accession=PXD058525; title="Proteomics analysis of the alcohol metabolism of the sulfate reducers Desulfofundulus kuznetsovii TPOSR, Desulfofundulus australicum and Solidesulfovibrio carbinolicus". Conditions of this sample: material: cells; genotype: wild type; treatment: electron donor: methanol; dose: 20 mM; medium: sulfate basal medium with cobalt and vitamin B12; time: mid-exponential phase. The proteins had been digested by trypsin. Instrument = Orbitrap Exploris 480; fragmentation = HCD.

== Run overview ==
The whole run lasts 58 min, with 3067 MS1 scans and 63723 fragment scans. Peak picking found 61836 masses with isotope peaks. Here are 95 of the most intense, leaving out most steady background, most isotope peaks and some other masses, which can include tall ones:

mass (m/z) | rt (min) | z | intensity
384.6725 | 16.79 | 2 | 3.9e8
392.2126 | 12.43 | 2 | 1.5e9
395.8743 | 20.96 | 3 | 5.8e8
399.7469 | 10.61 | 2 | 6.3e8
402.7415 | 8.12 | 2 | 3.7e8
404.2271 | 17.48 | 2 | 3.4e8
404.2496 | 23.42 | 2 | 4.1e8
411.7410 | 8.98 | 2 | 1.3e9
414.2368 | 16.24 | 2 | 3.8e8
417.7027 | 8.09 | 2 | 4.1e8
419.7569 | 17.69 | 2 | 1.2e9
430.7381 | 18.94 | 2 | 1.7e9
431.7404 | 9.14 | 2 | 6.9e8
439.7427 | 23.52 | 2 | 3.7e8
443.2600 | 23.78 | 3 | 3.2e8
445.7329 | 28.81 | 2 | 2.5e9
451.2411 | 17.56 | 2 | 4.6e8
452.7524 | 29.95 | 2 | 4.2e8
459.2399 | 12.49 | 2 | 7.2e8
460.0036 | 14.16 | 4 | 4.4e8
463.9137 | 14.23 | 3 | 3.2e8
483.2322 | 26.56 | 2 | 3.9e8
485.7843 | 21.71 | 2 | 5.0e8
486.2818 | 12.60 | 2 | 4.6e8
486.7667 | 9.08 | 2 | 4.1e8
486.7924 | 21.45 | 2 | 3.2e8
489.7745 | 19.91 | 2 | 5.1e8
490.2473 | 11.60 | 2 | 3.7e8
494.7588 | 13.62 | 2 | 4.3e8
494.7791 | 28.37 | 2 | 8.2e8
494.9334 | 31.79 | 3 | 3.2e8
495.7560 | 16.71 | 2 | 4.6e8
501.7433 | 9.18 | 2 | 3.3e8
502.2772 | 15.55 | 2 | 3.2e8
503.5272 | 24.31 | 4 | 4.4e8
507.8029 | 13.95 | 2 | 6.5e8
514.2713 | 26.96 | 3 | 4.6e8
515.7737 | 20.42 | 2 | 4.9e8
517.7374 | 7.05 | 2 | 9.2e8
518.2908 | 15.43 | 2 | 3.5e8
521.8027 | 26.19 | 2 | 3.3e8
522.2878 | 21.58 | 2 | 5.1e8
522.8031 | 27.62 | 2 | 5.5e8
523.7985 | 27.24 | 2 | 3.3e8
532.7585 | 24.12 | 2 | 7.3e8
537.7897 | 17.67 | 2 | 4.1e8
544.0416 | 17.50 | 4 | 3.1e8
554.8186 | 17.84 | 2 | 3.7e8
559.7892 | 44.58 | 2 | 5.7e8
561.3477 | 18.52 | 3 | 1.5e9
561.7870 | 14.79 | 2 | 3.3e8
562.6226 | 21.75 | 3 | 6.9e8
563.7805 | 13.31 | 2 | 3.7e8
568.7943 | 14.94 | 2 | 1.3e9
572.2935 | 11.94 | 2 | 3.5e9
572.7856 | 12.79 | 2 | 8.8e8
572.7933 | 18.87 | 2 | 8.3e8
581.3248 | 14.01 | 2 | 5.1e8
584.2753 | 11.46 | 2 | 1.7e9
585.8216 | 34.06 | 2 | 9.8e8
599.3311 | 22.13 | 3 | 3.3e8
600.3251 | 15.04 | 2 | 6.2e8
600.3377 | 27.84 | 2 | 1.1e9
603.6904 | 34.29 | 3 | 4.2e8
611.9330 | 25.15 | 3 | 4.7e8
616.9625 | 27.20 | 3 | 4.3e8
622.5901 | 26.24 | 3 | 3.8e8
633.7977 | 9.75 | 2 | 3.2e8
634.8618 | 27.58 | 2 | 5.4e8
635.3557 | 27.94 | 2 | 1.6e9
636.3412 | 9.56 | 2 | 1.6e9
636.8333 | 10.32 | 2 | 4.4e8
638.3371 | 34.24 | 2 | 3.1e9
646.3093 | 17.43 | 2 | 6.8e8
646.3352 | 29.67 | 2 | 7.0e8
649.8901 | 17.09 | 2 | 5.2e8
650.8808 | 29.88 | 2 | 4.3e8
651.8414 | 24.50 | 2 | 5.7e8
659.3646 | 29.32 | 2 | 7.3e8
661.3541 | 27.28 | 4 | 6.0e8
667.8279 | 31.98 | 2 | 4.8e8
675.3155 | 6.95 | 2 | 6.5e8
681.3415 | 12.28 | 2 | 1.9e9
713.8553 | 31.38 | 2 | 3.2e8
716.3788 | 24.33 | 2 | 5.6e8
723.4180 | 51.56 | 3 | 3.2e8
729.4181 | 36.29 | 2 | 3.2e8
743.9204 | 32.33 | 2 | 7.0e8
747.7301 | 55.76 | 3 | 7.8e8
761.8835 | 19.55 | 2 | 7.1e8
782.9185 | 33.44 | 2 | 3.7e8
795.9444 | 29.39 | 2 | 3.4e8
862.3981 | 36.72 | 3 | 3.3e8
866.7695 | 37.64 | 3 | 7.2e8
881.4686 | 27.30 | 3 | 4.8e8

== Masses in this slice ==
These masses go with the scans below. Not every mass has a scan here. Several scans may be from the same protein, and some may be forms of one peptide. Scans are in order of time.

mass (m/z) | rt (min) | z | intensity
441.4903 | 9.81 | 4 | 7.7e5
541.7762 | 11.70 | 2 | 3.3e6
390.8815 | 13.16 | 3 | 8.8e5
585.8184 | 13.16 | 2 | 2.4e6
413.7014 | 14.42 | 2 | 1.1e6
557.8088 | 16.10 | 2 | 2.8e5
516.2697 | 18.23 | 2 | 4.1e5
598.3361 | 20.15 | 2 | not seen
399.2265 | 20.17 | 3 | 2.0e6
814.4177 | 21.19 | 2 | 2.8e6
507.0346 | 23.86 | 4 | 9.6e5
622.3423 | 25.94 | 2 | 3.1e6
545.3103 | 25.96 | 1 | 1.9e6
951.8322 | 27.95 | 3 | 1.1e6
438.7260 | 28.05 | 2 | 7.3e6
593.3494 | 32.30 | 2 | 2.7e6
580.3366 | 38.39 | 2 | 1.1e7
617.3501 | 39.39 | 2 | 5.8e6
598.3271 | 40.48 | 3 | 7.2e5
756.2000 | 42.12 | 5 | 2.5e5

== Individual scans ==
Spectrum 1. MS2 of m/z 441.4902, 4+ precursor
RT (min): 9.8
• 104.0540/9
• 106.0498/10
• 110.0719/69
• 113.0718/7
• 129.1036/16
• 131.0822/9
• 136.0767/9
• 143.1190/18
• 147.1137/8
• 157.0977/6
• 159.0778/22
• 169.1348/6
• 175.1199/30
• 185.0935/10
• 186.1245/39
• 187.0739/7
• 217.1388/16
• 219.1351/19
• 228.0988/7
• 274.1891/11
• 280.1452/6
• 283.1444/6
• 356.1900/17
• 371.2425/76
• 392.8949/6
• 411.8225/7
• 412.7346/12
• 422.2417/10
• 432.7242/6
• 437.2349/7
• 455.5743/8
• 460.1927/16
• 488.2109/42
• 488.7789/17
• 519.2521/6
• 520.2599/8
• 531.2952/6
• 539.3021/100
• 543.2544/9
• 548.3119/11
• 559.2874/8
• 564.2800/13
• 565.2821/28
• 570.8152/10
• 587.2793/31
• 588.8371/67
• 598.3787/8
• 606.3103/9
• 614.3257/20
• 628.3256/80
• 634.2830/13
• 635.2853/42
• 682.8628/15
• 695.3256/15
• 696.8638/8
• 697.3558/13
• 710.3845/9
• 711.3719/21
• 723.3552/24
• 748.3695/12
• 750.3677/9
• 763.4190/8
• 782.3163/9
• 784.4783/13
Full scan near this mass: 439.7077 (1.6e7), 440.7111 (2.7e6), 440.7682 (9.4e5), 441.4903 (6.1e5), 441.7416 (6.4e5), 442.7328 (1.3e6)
Best candidate: DRDTVVTGRPTGHPVR (0.99)
Labelled peaks:
m/z 175.12: y1
m/z 274.19: y2
m/z 371.24: y3
m/z 186.12: y3^2
m/z 763.42: y7
m/z 488.78: y9^2
m/z 539.30: y10^2
m/z 588.84: y11^2
m/z 392.89: y11^3
m/z 412.73: y15^4
m/z 488.21: b4
m/z 587.28: b5
m/z 628.33: b12^2
m/z 696.86: b13^2
m/z 559.29: a5
m/z 437.23: precursor-NH3^4
m/z 131.08: int(TG-CO)
m/z 159.08: int(TG)
m/z 110.07: Imm-H

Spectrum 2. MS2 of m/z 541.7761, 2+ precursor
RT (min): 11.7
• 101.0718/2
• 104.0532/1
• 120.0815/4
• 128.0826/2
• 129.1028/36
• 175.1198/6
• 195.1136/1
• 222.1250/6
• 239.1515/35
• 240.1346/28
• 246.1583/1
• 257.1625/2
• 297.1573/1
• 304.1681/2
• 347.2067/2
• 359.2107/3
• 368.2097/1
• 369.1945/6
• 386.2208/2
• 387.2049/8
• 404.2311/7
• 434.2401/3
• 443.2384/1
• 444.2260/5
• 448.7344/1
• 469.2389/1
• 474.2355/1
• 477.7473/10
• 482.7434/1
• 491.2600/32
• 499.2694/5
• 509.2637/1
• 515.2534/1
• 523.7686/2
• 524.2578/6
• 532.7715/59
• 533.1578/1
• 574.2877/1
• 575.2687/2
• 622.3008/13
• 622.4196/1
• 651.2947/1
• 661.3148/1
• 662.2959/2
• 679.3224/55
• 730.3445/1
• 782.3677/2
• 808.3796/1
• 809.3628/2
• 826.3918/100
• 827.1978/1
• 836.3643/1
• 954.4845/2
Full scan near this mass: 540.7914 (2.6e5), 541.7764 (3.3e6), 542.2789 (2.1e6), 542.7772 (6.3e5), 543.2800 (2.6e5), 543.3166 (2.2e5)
Best candidate: QKFGMGSTAR (0.99)
Labelled peaks:
m/z 175.12: y1
m/z 246.16: y2
m/z 347.21: y3
m/z 434.24: y4
m/z 491.26: y5
m/z 622.30: y6
m/z 679.32: y7
m/z 826.39: y8
m/z 954.48: y9
m/z 477.75: y9^2
m/z 257.16: b2
m/z 404.23: b3
m/z 474.24: y5-NH3
m/z 661.31: y7-H2O
m/z 662.30: y7-NH3
m/z 808.38: y8-H2O
m/z 809.36: y8-NH3
m/z 469.24: y9-NH3^2
m/z 239.15: b2-H2O
m/z 240.13: b2-NH3
m/z 386.22: b3-H2O
m/z 387.20: b3-NH3
m/z 443.24: b4-H2O
m/z 444.23: b4-NH3
m/z 574.29: b5-H2O
m/z 575.27: b5-NH3
m/z 101.07: a1
m/z 532.77: precursor-H2O^2
m/z 104.05: Imm-M
m/z 120.08: Imm-F

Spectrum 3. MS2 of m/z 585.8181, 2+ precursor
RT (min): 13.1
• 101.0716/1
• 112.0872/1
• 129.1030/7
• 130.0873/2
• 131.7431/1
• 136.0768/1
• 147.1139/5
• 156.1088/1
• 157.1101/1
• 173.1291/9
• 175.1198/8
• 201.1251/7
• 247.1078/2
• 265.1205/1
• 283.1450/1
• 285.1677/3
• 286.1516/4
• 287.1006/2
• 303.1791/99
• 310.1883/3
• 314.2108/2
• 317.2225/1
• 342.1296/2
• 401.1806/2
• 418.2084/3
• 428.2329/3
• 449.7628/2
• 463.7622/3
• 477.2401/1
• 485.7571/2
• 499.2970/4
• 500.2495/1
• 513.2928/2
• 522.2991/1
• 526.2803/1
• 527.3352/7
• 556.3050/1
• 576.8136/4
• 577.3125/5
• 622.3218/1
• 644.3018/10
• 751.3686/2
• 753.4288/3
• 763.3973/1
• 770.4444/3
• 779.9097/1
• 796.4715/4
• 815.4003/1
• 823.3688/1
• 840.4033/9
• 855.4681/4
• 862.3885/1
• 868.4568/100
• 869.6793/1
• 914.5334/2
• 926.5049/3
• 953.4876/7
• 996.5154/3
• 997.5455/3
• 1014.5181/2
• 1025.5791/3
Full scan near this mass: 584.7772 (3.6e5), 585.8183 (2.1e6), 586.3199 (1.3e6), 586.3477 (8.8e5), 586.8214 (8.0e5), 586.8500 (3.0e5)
Best candidate: SLIGRPEDQR (0.99)
Labelled peaks:
m/z 175.12: y1
m/z 303.18: y2
m/z 418.21: y3
m/z 644.30: y5
m/z 485.76: y8^2
m/z 201.13: b2
m/z 314.21: b3
m/z 527.34: b5
m/z 753.43: b7
m/z 868.46: b8
m/z 996.52: b9
m/z 157.11: y1-H2O
m/z 285.17: y2-H2O
m/z 286.15: y2-NH3
m/z 401.18: y3-NH3
m/z 840.40: y7-NH3
m/z 953.49: y8-NH3
m/z 477.24: y8-NH3^2
m/z 173.13: a2
m/z 576.81: precursor-H2O^2
m/z 577.31: precursor-NH3^2
m/z 342.13: int(PED)
m/z 101.07: Imm-Q
m/z 112.09: Imm-R-NH3

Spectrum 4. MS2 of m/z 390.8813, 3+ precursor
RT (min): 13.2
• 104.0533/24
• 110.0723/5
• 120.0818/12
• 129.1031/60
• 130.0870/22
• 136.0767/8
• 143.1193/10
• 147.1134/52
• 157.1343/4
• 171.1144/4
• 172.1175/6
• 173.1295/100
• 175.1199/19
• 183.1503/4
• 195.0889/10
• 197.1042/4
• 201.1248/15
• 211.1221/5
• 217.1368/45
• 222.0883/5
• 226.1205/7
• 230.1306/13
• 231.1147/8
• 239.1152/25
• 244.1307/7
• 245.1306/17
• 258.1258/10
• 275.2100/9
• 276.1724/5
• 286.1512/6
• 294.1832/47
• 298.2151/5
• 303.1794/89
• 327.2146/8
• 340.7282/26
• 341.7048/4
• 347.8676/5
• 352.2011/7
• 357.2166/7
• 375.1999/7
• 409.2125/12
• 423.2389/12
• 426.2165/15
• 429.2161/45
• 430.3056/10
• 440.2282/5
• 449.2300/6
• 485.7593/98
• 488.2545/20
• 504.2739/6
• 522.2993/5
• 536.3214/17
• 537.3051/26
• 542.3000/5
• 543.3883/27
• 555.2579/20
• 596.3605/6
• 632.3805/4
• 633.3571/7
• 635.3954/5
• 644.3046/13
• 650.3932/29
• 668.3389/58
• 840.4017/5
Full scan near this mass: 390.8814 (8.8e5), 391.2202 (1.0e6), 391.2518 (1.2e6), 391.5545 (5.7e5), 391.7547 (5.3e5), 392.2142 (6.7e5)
The same neutral mass as scan 3, in a different charge state and at about the same time. Recurring here: scan 3's b2, y1, y2, y5 and y8^2.
Best candidate: SLIGRPEDQR (0.99)
Labelled peaks:
m/z 175.12: y1
m/z 303.18: y2
m/z 644.30: y5
m/z 429.22: y7^2
m/z 485.76: y8^2
m/z 542.30: y9^2
m/z 201.12: b2
m/z 286.15: y2-NH3
m/z 840.40: y7-NH3
m/z 426.22: b8-NH3^2
m/z 173.13: a2
m/z 327.21: int(IGR)
m/z 440.23: int(GRPE)
Apparently also in the isolation window: THIALVK, charge 2, m/z 391.25; its peaks: y1 147.11, b2 239.12, b3 352.20, b4 423.24, y4 430.31, b5 536.32, y5 543.39, b6 635.40

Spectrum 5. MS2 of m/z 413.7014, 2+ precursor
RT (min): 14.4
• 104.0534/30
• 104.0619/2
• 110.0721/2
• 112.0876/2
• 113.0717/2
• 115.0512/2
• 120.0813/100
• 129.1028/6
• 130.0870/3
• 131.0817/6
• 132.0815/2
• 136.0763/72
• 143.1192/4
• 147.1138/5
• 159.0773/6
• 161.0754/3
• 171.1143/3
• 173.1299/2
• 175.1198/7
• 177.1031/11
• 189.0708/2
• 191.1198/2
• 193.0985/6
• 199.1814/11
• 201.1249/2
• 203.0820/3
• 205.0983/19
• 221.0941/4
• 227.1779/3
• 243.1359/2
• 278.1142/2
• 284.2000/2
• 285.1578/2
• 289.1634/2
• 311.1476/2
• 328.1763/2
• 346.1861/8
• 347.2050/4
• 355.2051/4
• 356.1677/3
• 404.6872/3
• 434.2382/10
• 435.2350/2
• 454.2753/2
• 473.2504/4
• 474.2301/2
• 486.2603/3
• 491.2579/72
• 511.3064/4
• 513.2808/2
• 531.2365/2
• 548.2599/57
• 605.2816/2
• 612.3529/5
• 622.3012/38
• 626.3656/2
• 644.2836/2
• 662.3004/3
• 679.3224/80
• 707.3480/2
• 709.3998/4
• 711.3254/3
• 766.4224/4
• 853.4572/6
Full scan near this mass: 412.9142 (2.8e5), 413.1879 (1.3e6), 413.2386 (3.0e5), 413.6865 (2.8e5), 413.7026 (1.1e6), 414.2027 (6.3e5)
Relative to scan 2, the neutral mass is about 256.15 Da lighter. The peaks in common include that scan's y1, y3, y4, y5, y6 and y7.
Best candidate: FGMGSTAR (0.99)
Labelled peaks:
m/z 175.12: y1
m/z 347.21: y3
m/z 434.24: y4
m/z 491.26: y5
m/z 622.30: y6
m/z 679.32: y7
m/z 205.10: b2
m/z 473.25: y5-H2O
m/z 474.23: y5-NH3
m/z 662.30: y7-NH3
m/z 177.10: a2
m/z 161.08: int(GM-CO)
m/z 189.07: int(GM)
m/z 104.05: Imm-M
m/z 112.09: Imm-R-NH3
m/z 120.08: Imm-F
Apparently also in the isolation window: LLSASGPTGGHIK, charge 3, m/z 413.24; its peaks: y1 147.11, b2 227.18, y6 612.35, y7 709.40, y8 766.42, y9 853.46

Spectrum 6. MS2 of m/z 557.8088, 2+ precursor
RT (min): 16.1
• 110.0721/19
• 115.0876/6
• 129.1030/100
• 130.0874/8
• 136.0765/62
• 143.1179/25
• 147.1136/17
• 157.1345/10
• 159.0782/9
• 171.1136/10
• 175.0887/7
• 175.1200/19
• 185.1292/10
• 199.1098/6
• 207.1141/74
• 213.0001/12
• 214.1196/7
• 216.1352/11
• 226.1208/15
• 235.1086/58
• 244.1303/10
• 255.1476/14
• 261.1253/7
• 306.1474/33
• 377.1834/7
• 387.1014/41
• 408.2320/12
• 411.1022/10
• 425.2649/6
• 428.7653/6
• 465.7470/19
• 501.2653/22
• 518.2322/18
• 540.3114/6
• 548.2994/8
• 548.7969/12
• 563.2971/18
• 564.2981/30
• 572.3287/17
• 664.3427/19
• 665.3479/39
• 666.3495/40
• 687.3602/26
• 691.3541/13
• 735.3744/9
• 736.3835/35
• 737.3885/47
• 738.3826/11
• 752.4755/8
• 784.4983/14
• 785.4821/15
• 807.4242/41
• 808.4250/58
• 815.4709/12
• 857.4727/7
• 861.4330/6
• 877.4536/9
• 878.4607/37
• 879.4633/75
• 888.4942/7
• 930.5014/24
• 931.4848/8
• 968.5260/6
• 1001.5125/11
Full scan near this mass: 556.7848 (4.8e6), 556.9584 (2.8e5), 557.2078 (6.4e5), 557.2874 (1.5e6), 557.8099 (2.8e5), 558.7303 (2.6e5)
Best candidate: LADKDFHLR (0.90)
Labelled peaks:
m/z 175.12: y1
m/z 425.26: y3
m/z 572.33: y4
m/z 687.36: y5
m/z 408.23: y6^2
m/z 465.75: y7^2
m/z 1001.51: y8
m/z 501.27: y8^2
m/z 185.13: b2
m/z 157.13: a2
m/z 548.80: precursor-H2O^2
m/z 110.07: Imm-H
Apparently also in the isolation window: AYAAATGYAPR, charge 2, m/z 556.28; its peaks: b2 235.11, b3 306.15, b4 377.18, y5 563.30, y6 664.34, y9 877.45

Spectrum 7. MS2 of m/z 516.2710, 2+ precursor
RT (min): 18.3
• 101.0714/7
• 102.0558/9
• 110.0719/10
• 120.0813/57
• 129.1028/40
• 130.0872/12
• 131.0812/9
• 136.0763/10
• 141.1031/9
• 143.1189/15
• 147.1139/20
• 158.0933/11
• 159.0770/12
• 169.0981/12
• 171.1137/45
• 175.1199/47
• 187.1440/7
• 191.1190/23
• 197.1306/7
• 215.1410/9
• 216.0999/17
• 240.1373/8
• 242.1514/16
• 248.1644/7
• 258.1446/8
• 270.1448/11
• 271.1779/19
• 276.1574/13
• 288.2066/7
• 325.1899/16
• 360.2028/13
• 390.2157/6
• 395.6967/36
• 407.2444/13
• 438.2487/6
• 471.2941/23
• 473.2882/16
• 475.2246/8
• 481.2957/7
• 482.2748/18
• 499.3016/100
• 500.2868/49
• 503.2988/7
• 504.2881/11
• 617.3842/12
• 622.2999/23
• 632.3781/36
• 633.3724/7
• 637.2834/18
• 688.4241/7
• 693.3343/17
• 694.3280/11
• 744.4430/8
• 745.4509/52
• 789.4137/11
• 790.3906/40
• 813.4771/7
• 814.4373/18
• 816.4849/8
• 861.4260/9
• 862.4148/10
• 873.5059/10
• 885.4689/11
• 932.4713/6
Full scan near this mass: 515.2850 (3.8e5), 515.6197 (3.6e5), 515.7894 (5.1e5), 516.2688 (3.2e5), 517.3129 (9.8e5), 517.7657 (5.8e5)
Best candidate: VAAPAFDAGGR (0.99)
Labelled peaks:
m/z 175.12: y1
m/z 360.20: y4
m/z 475.22: y5
m/z 622.30: y6
m/z 693.33: y7
m/z 790.39: y8
m/z 395.70: y8^2
m/z 861.43: y9
m/z 932.47: y10
m/z 171.11: b2
m/z 242.15: b3
m/z 158.09: y1-NH3
m/z 143.12: a2
m/z 240.14: int(AAP)
m/z 120.08: Imm-F

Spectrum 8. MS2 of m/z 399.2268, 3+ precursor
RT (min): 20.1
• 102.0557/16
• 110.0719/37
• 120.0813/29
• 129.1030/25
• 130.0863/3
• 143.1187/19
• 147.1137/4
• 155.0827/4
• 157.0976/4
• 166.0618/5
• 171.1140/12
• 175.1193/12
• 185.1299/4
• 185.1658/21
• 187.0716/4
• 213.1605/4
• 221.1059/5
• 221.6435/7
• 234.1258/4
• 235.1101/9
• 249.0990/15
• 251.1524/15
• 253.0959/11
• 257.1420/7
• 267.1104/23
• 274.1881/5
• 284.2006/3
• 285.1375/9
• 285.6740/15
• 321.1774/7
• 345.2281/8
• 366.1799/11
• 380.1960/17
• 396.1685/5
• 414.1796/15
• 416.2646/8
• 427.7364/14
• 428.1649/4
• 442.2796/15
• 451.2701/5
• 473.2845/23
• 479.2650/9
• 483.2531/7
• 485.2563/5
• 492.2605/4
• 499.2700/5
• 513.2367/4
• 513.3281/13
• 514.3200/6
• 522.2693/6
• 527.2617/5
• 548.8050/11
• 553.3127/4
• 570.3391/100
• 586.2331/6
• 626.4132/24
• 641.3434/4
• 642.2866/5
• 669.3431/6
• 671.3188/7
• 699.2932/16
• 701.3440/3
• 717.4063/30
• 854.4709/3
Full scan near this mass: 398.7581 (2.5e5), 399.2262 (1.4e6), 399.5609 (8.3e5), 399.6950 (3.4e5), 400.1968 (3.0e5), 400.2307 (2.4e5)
Best candidate: VLEHFPGAAVR (0.99)
Labelled peaks:
m/z 175.12: y1
m/z 274.19: y2
m/z 345.23: y3
m/z 416.26: y4
m/z 473.28: y5
m/z 570.34: y6
m/z 285.67: y6^2
m/z 717.41: y7
m/z 854.47: y8
m/z 427.74: y8^2
m/z 492.26: y9^2
m/z 548.81: y10^2
m/z 213.16: b2
m/z 479.27: b4
m/z 553.31: y6-NH3
m/z 483.25: y9-H2O^2
m/z 185.17: a2
m/z 451.27: a4
m/z 143.12: int(AV-CO)
m/z 155.08: int(PG)
m/z 171.11: int(AV)
m/z 249.10: int(EH-H2O)
m/z 257.14: int(HF-CO)
m/z 267.11: int(EH)
m/z 285.14: int(HF)
m/z 380.20: int(LEH)
m/z 396.17: int(EHF-H2O)
m/z 414.18: int(EHF)
m/z 527.26: int(LEHF)
m/z 102.06: Imm-E
m/z 110.07: Imm-H
m/z 120.08: Imm-F

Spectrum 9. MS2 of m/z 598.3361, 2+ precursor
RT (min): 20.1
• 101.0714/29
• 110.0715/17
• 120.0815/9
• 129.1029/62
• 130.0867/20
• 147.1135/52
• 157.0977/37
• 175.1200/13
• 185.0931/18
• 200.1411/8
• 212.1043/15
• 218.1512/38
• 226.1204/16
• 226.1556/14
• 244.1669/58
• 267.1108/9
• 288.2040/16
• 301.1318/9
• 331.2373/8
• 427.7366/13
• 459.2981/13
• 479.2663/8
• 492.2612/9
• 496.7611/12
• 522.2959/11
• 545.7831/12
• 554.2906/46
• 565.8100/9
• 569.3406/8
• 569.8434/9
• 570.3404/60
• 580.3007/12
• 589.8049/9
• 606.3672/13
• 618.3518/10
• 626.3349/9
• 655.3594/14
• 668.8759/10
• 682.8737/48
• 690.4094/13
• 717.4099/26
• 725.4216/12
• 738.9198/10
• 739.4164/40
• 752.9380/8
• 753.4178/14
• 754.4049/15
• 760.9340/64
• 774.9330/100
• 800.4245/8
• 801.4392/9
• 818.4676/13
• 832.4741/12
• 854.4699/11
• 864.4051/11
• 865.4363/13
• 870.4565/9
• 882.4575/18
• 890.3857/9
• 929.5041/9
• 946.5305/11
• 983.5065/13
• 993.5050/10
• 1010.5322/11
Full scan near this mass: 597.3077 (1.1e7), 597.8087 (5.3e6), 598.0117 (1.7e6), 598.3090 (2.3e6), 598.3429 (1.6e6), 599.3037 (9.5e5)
The same neutral mass as scan 8, in a different charge state and at about the same time. The peaks in common include that scan's b4, y1, y6, y7, y8, y8^2 and y9^2.
Best candidate: VLEHFPGAAVR (0.99)
Labelled peaks:
m/z 175.12: y1
m/z 570.34: y6
m/z 717.41: y7
m/z 854.47: y8
m/z 427.74: y8^2
m/z 983.51: y9
m/z 492.26: y9^2
m/z 479.27: b4
m/z 626.33: b5
m/z 110.07: Imm-H
m/z 120.08: Imm-F

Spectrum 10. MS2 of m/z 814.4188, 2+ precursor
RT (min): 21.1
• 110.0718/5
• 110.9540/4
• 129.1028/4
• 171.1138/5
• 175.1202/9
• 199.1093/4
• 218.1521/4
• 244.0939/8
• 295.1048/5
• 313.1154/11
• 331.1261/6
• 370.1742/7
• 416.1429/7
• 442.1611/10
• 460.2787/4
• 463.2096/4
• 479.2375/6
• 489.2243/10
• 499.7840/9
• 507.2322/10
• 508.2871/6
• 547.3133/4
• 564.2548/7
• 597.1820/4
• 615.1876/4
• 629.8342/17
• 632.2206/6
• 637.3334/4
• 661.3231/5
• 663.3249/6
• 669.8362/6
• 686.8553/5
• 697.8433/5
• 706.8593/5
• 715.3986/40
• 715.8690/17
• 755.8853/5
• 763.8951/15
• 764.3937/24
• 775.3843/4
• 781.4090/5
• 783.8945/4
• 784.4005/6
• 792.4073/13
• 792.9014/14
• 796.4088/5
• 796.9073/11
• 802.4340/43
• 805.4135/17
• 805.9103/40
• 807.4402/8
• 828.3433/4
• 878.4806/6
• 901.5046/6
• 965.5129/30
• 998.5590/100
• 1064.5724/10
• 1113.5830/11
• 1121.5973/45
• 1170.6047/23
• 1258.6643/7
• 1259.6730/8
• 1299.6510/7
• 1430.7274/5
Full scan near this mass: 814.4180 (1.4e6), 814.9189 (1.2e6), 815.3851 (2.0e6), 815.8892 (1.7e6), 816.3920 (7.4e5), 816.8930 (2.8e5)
Best candidate: TPGNHGVSAAVEYAVR (0.99)
Labelled peaks:
m/z 175.12: y1
m/z 508.29: y4
m/z 637.33: y5
m/z 807.44: y7
m/z 878.48: y8
m/z 965.51: y9
m/z 1064.57: y10
m/z 1121.60: y11
m/z 1258.66: y12
m/z 629.83: y12^2
m/z 686.86: y13^2
m/z 763.90: y15^2
m/z 199.11: b2
m/z 370.17: b4
m/z 507.23: b5
m/z 564.25: b6
m/z 663.32: b7
m/z 706.86: y14-NH3^2
m/z 489.22: b5-H2O
m/z 171.11: a2
m/z 479.24: a5
m/z 805.41: precursor-H2O^2
m/z 805.91: precursor-NH3^2
m/z 463.21: int(PGNHG)
m/z 110.07: Imm-H
m/z 764.39: y15^2 isotope
m/z 1259.67: y12 isotope
Apparently also in the isolation window: ESNEGDPVSPASLEAK, charge 2, m/z 815.39; its peaks: y2 218.15, b3 331.13, y4 460.28, y5 547.31, b6 632.22, y7 715.40, y8 802.43, b8 828.34, y9 901.50, y10 998.56, y11 1113.58, y12 1170.60, y13 1299.65

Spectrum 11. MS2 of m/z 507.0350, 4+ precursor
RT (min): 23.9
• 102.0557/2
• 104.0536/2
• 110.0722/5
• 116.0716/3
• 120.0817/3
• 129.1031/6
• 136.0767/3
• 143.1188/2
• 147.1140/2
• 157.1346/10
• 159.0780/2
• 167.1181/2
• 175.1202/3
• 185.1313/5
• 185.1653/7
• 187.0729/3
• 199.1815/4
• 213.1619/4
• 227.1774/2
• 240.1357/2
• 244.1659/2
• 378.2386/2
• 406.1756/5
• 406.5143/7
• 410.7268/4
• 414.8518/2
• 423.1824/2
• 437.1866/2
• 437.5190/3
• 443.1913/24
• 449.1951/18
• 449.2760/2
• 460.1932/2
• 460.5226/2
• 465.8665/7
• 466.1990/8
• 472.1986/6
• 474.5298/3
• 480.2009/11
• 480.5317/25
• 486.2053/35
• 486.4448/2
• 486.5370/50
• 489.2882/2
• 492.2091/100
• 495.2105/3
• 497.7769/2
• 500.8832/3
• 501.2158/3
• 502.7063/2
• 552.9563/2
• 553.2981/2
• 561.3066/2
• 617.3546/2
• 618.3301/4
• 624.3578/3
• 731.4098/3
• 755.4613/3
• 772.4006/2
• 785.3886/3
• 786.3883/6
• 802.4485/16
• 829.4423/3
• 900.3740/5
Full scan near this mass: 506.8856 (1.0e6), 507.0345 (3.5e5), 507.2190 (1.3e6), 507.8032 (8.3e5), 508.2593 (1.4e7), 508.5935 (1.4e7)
Best candidate: ALALLEGHGQAALYHVHPK (0.45) / anything else (0.55)
Labelled peaks:
m/z 147.11: y1
m/z 244.17: y2
m/z 617.35: y5
m/z 772.40: y14^2
m/z 552.96: y15^3
m/z 185.13: b2
m/z 129.10: y1-H2O
m/z 167.12: b2-H2O
m/z 157.13: a2
m/z 102.06: Imm-E
m/z 110.07: Imm-H
m/z 136.08: Imm-Y

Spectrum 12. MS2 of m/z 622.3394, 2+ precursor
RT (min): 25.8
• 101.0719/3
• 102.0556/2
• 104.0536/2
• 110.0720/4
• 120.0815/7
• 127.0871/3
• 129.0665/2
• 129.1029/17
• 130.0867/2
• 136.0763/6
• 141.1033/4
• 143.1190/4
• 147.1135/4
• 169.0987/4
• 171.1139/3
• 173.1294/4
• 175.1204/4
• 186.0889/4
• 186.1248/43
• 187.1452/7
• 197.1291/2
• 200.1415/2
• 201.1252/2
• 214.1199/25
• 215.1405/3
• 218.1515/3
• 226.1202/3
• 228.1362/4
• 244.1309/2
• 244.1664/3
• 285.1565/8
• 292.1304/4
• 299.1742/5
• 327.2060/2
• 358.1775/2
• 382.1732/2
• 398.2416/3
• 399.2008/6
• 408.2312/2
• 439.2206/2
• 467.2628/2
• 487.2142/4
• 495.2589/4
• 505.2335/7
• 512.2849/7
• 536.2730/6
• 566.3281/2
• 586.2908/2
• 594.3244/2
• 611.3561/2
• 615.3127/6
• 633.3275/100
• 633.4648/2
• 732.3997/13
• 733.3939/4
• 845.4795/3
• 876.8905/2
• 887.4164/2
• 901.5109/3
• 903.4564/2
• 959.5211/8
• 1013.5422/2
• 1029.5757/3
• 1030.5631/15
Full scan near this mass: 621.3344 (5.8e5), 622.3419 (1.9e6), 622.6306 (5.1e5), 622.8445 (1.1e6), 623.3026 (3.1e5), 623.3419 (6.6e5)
Best candidate: NVANLVPPYEK (0.99)
Labelled peaks:
m/z 147.11: y1
m/z 439.22: y3
m/z 536.27: y4
m/z 633.33: y5
m/z 732.40: y6
m/z 845.48: y7
m/z 959.52: y8
m/z 1030.56: y9
m/z 214.12: b2
m/z 285.16: b3
m/z 399.20: b4
m/z 512.28: b5
m/z 611.36: b6
m/z 129.10: y1-H2O
m/z 130.09: y1-NH3
m/z 615.31: y5-H2O
m/z 1013.54: y9-NH3
m/z 382.17: b4-NH3
m/z 495.26: b5-NH3
m/z 594.32: b6-NH3
m/z 186.12: a2
m/z 143.12: int(VA-CO)
m/z 171.11: int(VA)
m/z 186.09: int(AN)
m/z 197.13: int(VP)
m/z 200.14: int(NL-CO)
m/z 228.14: int(NL)
m/z 299.17: int(ANL)
m/z 327.21: int(NLV)
m/z 358.18: int(PPY)
m/z 398.24: int(VANL)
m/z 102.06: Imm-E
m/z 136.08: Imm-Y

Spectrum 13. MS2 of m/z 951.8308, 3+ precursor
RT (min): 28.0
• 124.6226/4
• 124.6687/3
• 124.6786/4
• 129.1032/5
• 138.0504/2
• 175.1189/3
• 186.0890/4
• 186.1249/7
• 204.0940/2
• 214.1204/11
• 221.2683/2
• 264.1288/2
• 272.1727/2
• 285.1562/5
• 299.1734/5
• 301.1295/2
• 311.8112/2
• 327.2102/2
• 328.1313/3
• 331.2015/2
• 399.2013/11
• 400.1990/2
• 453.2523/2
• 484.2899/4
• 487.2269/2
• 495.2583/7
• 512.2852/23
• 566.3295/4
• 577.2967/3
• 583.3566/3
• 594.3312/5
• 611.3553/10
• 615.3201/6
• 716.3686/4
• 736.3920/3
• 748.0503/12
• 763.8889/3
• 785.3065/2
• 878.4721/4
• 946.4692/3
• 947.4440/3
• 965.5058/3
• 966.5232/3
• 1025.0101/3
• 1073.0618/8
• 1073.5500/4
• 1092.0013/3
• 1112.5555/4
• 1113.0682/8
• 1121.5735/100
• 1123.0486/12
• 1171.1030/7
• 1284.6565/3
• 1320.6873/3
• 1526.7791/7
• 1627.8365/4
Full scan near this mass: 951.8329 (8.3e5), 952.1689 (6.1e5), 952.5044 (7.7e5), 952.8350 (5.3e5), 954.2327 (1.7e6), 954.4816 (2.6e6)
Best candidate: NVANLVPPYEKTPGNHGVSAAVEYAVR with an M+1 precursor (0.90)
Labelled peaks:
m/z 175.12: y1
m/z 736.39: y6
m/z 878.47: y8
m/z 965.51: y9
m/z 1121.57: y11
m/z 1526.78: y15
m/z 763.89: y15^2
m/z 1627.84: y16
m/z 1171.10: y22^2
m/z 1284.66: y24^2
m/z 214.12: b2
m/z 285.16: b3
m/z 399.20: b4
m/z 512.29: b5
m/z 611.36: b6
m/z 1112.56: y21-H2O^2
m/z 1113.07: y21-NH3^2
m/z 495.26: b5-NH3
m/z 594.33: b6-NH3
m/z 186.12: a2
m/z 484.29: a5
m/z 583.36: a6
m/z 186.09: int(AN)
m/z 299.17: int(ANL)

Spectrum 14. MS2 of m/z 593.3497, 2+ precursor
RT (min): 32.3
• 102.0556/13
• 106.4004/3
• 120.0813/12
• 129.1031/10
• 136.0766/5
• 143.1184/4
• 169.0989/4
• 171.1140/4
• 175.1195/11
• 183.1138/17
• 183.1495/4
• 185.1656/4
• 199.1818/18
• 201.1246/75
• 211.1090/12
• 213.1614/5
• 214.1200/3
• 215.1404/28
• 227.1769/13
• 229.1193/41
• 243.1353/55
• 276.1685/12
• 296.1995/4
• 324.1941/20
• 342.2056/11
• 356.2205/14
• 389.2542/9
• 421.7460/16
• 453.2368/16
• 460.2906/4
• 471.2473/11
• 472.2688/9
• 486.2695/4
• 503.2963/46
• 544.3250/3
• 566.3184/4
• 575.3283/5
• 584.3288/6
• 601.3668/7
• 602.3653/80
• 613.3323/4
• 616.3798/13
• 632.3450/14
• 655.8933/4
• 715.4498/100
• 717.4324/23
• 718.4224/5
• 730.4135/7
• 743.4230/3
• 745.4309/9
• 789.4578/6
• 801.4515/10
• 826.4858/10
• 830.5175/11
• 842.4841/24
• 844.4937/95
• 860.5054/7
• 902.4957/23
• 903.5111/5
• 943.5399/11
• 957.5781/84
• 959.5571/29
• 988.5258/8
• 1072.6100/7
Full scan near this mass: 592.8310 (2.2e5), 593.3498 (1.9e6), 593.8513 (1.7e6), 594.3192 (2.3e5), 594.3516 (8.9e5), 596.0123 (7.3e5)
Best candidate: EVLELVNITR (0.99)
Labelled peaks:
m/z 175.12: y1
m/z 276.17: y2
m/z 389.25: y3
m/z 503.30: y4
m/z 602.37: y5
m/z 715.45: y6
m/z 844.49: y7
m/z 957.58: y8
m/z 229.12: b2
m/z 342.21: b3
m/z 471.25: b4
m/z 584.33: b5
m/z 486.27: y4-NH3
m/z 826.49: y7-H2O
m/z 211.11: b2-H2O
m/z 324.19: b3-H2O
m/z 453.24: b4-H2O
m/z 566.32: b5-H2O
m/z 102.06: a1
m/z 201.12: a2
m/z 185.17: int(VL-CO)
m/z 213.16: int(VL)
m/z 214.12: int(VN)
m/z 215.14: int(IT)
m/z 243.14: int(LE)
m/z 356.22: int(LEL)

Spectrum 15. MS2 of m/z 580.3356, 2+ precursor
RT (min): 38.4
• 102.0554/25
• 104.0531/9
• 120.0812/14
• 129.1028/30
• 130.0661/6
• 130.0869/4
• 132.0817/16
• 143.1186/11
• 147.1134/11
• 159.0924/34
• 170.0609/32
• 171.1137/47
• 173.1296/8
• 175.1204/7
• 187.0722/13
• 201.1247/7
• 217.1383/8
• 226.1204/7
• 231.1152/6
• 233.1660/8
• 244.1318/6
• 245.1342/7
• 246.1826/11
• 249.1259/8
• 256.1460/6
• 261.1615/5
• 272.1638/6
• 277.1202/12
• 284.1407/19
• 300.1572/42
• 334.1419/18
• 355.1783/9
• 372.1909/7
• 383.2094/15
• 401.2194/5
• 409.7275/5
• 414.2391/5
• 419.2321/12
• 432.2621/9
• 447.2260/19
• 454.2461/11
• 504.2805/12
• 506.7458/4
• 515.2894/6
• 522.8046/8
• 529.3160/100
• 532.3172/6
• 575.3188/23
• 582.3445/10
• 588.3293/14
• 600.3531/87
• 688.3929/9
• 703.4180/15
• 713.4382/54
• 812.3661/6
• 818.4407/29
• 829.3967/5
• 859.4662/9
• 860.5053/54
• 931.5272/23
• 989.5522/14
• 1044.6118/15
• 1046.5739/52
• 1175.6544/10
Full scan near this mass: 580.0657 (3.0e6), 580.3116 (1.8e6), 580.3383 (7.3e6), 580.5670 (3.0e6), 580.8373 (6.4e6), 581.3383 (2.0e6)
Best candidate: LGEFIAPWVK (0.99)
Labelled peaks:
m/z 147.11: y1
m/z 246.18: y2
m/z 432.26: y3
m/z 529.32: y4
m/z 600.35: y5
m/z 713.44: y6
m/z 860.51: y7
m/z 989.55: y8
m/z 1046.57: y9
m/z 171.11: b2
m/z 300.16: b3
m/z 447.23: b4
m/z 129.10: y1-H2O
m/z 130.09: y1-NH3
m/z 143.12: a2
m/z 272.16: a3
m/z 419.23: a4
m/z 187.07: int(GE)
m/z 233.17: int(FI-CO)
m/z 249.13: int(EF-CO)
m/z 256.15: int(PW-CO)
m/z 261.16: int(FI)
m/z 277.12: int(EF)
m/z 284.14: int(PW)
m/z 334.14: int(GEF)
m/z 355.18: int(APW)
m/z 383.21: int(PWV)
m/z 454.25: int(APWV)
m/z 102.06: Imm-E
m/z 120.08: Imm-F
m/z 159.09: Imm-W
Apparently also in the isolation window: WADKVGGDISIMLLDKASLER, charge 4, m/z 580.06; its peaks: y1 175.12, y4 504.28, y5 575.32, y6 703.42, y7 818.44, y8 931.53, y9 1044.61, y10 1175.65

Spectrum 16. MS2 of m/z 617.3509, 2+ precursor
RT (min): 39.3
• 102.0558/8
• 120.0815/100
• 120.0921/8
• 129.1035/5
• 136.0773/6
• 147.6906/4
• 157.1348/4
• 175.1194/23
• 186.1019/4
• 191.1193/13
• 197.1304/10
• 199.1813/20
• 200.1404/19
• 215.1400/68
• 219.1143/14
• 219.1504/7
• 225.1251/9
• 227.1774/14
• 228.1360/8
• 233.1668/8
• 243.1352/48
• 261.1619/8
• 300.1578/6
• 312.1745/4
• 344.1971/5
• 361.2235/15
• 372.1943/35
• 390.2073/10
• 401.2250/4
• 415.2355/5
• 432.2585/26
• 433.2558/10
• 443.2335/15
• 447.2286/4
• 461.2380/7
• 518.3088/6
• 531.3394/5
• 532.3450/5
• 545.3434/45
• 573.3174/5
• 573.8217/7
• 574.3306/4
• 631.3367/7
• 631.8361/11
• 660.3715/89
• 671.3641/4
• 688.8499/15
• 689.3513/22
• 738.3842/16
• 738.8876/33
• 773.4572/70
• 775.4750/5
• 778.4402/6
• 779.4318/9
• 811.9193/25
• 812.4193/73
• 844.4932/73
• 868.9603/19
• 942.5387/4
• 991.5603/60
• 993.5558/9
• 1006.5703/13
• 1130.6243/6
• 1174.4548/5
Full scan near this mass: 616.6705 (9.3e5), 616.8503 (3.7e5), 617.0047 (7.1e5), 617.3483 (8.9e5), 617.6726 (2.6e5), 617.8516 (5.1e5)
Best candidate: ELFALDIASVR (0.99)
Labelled peaks:
m/z 175.12: y1
m/z 361.22: y3
m/z 432.26: y4
m/z 545.34: y5
m/z 660.37: y6
m/z 773.46: y7
m/z 844.49: y8
m/z 991.56: y9
m/z 243.14: b2
m/z 390.21: b3
m/z 461.24: b4
m/z 574.33: b5
m/z 689.35: b6
m/z 344.20: y3-NH3
m/z 415.24: y4-NH3
m/z 225.13: b2-H2O
m/z 372.19: b3-H2O
m/z 443.23: b4-H2O
m/z 102.06: a1
m/z 215.14: a2
m/z 191.12: int(FA-CO)
m/z 219.11: int(FA)
m/z 233.17: int(LF-CO)
m/z 261.16: int(LF)
m/z 300.16: int(ALD)
m/z 447.23: int(FALD)
m/z 120.08: Imm-F

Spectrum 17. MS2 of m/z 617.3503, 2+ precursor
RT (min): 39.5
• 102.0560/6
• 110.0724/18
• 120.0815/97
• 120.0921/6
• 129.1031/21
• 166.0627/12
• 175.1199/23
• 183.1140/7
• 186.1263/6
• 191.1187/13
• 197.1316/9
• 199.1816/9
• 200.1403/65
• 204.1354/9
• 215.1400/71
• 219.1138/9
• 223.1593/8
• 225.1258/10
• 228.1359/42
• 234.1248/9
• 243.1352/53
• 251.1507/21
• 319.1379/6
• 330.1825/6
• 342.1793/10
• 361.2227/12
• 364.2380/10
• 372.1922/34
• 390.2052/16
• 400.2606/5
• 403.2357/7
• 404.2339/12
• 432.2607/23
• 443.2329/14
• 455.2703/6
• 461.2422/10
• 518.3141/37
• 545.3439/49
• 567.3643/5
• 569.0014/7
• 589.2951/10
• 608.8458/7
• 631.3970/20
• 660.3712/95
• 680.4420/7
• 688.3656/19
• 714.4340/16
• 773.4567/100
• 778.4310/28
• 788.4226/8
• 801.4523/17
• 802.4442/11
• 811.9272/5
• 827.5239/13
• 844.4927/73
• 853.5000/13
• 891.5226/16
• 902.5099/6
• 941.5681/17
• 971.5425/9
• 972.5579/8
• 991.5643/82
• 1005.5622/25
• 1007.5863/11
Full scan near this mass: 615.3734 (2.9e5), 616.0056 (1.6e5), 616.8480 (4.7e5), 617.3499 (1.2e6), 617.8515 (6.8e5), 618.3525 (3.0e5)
Same precursor as scan 16 and at about the same time. Recurring here: scan 16's y1, y3, y4, y5, y6, y7, y8 and y9.
Best candidate: ELFALDIASVR (0.99)
Labelled peaks:
m/z 175.12: y1
m/z 361.22: y3
m/z 432.26: y4
m/z 545.34: y5
m/z 660.37: y6
m/z 773.46: y7
m/z 844.49: y8
m/z 991.56: y9
m/z 243.14: b2
m/z 390.21: b3
m/z 461.24: b4
m/z 802.44: b7
m/z 225.13: b2-H2O
m/z 372.19: b3-H2O
m/z 443.23: b4-H2O
m/z 102.06: a1
m/z 215.14: a2
m/z 191.12: int(FA-CO)
m/z 219.11: int(FA)
m/z 120.08: Imm-F

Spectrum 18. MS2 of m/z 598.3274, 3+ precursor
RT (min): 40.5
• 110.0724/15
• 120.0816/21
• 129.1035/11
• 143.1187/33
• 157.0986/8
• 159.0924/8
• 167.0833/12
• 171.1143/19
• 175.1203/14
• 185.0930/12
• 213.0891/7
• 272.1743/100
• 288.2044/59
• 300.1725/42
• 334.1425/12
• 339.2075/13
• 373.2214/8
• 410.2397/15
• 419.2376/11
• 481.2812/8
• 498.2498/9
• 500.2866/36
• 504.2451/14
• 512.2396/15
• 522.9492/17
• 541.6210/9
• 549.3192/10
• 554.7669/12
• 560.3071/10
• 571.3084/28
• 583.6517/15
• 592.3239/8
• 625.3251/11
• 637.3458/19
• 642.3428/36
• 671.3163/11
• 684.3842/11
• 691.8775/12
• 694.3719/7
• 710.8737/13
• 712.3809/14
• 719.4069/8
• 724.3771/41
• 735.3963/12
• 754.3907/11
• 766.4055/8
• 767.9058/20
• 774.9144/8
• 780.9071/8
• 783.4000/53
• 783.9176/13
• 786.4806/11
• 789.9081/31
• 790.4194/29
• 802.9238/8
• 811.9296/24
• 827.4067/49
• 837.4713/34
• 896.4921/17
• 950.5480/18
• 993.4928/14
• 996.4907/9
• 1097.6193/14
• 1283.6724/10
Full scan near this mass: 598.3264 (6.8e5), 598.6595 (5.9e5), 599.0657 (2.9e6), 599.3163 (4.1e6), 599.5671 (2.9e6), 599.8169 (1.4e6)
Best candidate: unidentified
Seems to contain ions of: GVHGFTLDPSVGEFLLSHPDIR, charge 4, m/z 599.07; its peaks: b2 157.10, y1 175.12, y2 288.20, b5 498.25, y4 500.29, y5 637.35, b7 712.38, y6 724.38, b8 827.41, y8 950.55, y11 1283.67

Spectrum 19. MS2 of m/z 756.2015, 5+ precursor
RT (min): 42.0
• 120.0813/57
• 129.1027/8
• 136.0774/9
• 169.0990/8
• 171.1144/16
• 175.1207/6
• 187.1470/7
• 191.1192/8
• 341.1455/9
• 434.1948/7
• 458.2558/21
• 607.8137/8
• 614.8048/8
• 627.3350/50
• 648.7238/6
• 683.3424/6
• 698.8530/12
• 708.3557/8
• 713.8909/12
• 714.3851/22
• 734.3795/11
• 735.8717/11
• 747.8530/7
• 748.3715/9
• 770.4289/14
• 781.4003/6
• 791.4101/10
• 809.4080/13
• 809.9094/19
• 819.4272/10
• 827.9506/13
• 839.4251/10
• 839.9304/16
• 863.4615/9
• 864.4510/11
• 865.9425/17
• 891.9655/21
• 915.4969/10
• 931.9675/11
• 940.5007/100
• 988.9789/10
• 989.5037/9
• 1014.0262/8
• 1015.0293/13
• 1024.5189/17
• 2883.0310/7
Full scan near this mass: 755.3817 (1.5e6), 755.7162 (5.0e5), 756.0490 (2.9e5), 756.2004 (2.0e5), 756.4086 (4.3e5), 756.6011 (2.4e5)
Best candidate: VAAPAFDAGGRLDDLPALFPGADLGVVYGHDASPLRR (0.90)
Labelled peaks:
m/z 175.12: y1
m/z 713.89: y13^2
m/z 770.43: y14^2
m/z 827.95: y15^2
m/z 863.46: y16^2
m/z 891.97: y17^2
m/z 940.50: y18^2
m/z 627.34: y18^3
m/z 1014.03: y19^2
m/z 171.11: b2
m/z 819.43: b17^2
m/z 989.50: b20-NH3^2
m/z 169.10: int(AP)
m/z 120.08: Imm-F
m/z 136.08: Imm-Y

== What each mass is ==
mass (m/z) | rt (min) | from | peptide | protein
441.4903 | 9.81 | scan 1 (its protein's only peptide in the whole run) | DRDTVVTGRPTGHPVR | Probable nitronate monooxygenase (A0A1M4UAI3) (rests on one peptide)
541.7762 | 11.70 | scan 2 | QKFGMGSTAR | Chemotaxis protein CheW (A0A4P6HKY9)
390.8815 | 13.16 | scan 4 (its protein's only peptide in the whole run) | SLIGRPEDQR | rpmD (rests on one peptide)
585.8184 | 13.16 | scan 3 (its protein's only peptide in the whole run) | SLIGRPEDQR | rpmD (rests on one peptide)
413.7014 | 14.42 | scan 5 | FGMGSTAR | Chemotaxis protein CheW (A0A4P6HKY9)
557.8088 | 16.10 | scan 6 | LADKDFHLR | Carbonic anhydrase (A0A4P6HJ21)
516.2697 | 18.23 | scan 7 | VAAPAFDAGGR | Methyltransferase type 11 (A0A4P6HTV8)
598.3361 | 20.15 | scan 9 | VLEHFPGAAVR | Methyltransferase type 11 (A0A4P6HTV8)
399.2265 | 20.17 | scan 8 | VLEHFPGAAVR | Methyltransferase type 11 (A0A4P6HTV8)
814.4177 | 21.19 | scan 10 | TPGNHGVSAAVEYAVR | Carbonic anhydrase (A0A4P6HJ21)
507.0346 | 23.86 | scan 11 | ALALLEGHGQAALYHVHPK (only a guess) | Methyltransferase type 11 (A0A4P6HTV8), if the peptide is right
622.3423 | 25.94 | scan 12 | NVANLVPPYEK | Carbonic anhydrase (A0A4P6HJ21)
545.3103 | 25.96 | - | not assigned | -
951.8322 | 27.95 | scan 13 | NVANLVPPYEKTPGNHGVSAAVEYAVR with an M+1 precursor | Carbonic anhydrase (A0A4P6HJ21)
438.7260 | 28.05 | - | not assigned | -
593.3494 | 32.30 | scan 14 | EVLELVNITR | Chemotaxis protein CheW (A0A4P6HKY9)
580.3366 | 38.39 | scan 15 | LGEFIAPWVK | Carbonic anhydrase (A0A4P6HJ21)
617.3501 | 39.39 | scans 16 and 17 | ELFALDIASVR | Chemotaxis protein CheW (A0A4P6HKY9)
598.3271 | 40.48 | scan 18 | not assigned | -
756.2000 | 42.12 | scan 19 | VAAPAFDAGGRLDDLPALFPGADLGVVYGHDASPLRR | Methyltransferase type 11 (A0A4P6HTV8)

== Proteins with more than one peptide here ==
- Scans 2, 5, 14, 16 and 17: 4 peptides of Chemotaxis protein CheW (C3Y92_11450, A0A4P6HKY9, Solidesulfovibrio carbinolicus). These scans cover residues 20-40 and 66-75 of its 170 residues.
- Scans 6, 10, 12, 13 and 15: 5 peptides of Carbonic anhydrase (C3Y92_00385, A0A4P6HJ21, Solidesulfovibrio carbinolicus). These scans cover residues 65-91, 120-129 and 142-150 of its 218 residues.
- Scans 7, 8, 9 and 19: 3 peptides of Methyltransferase type 11 (C3Y92_20375, A0A4P6HTV8, Solidesulfovibrio carbinolicus). These scans cover residues 39-86 of its 415 residues. Scan 11 may belong here too.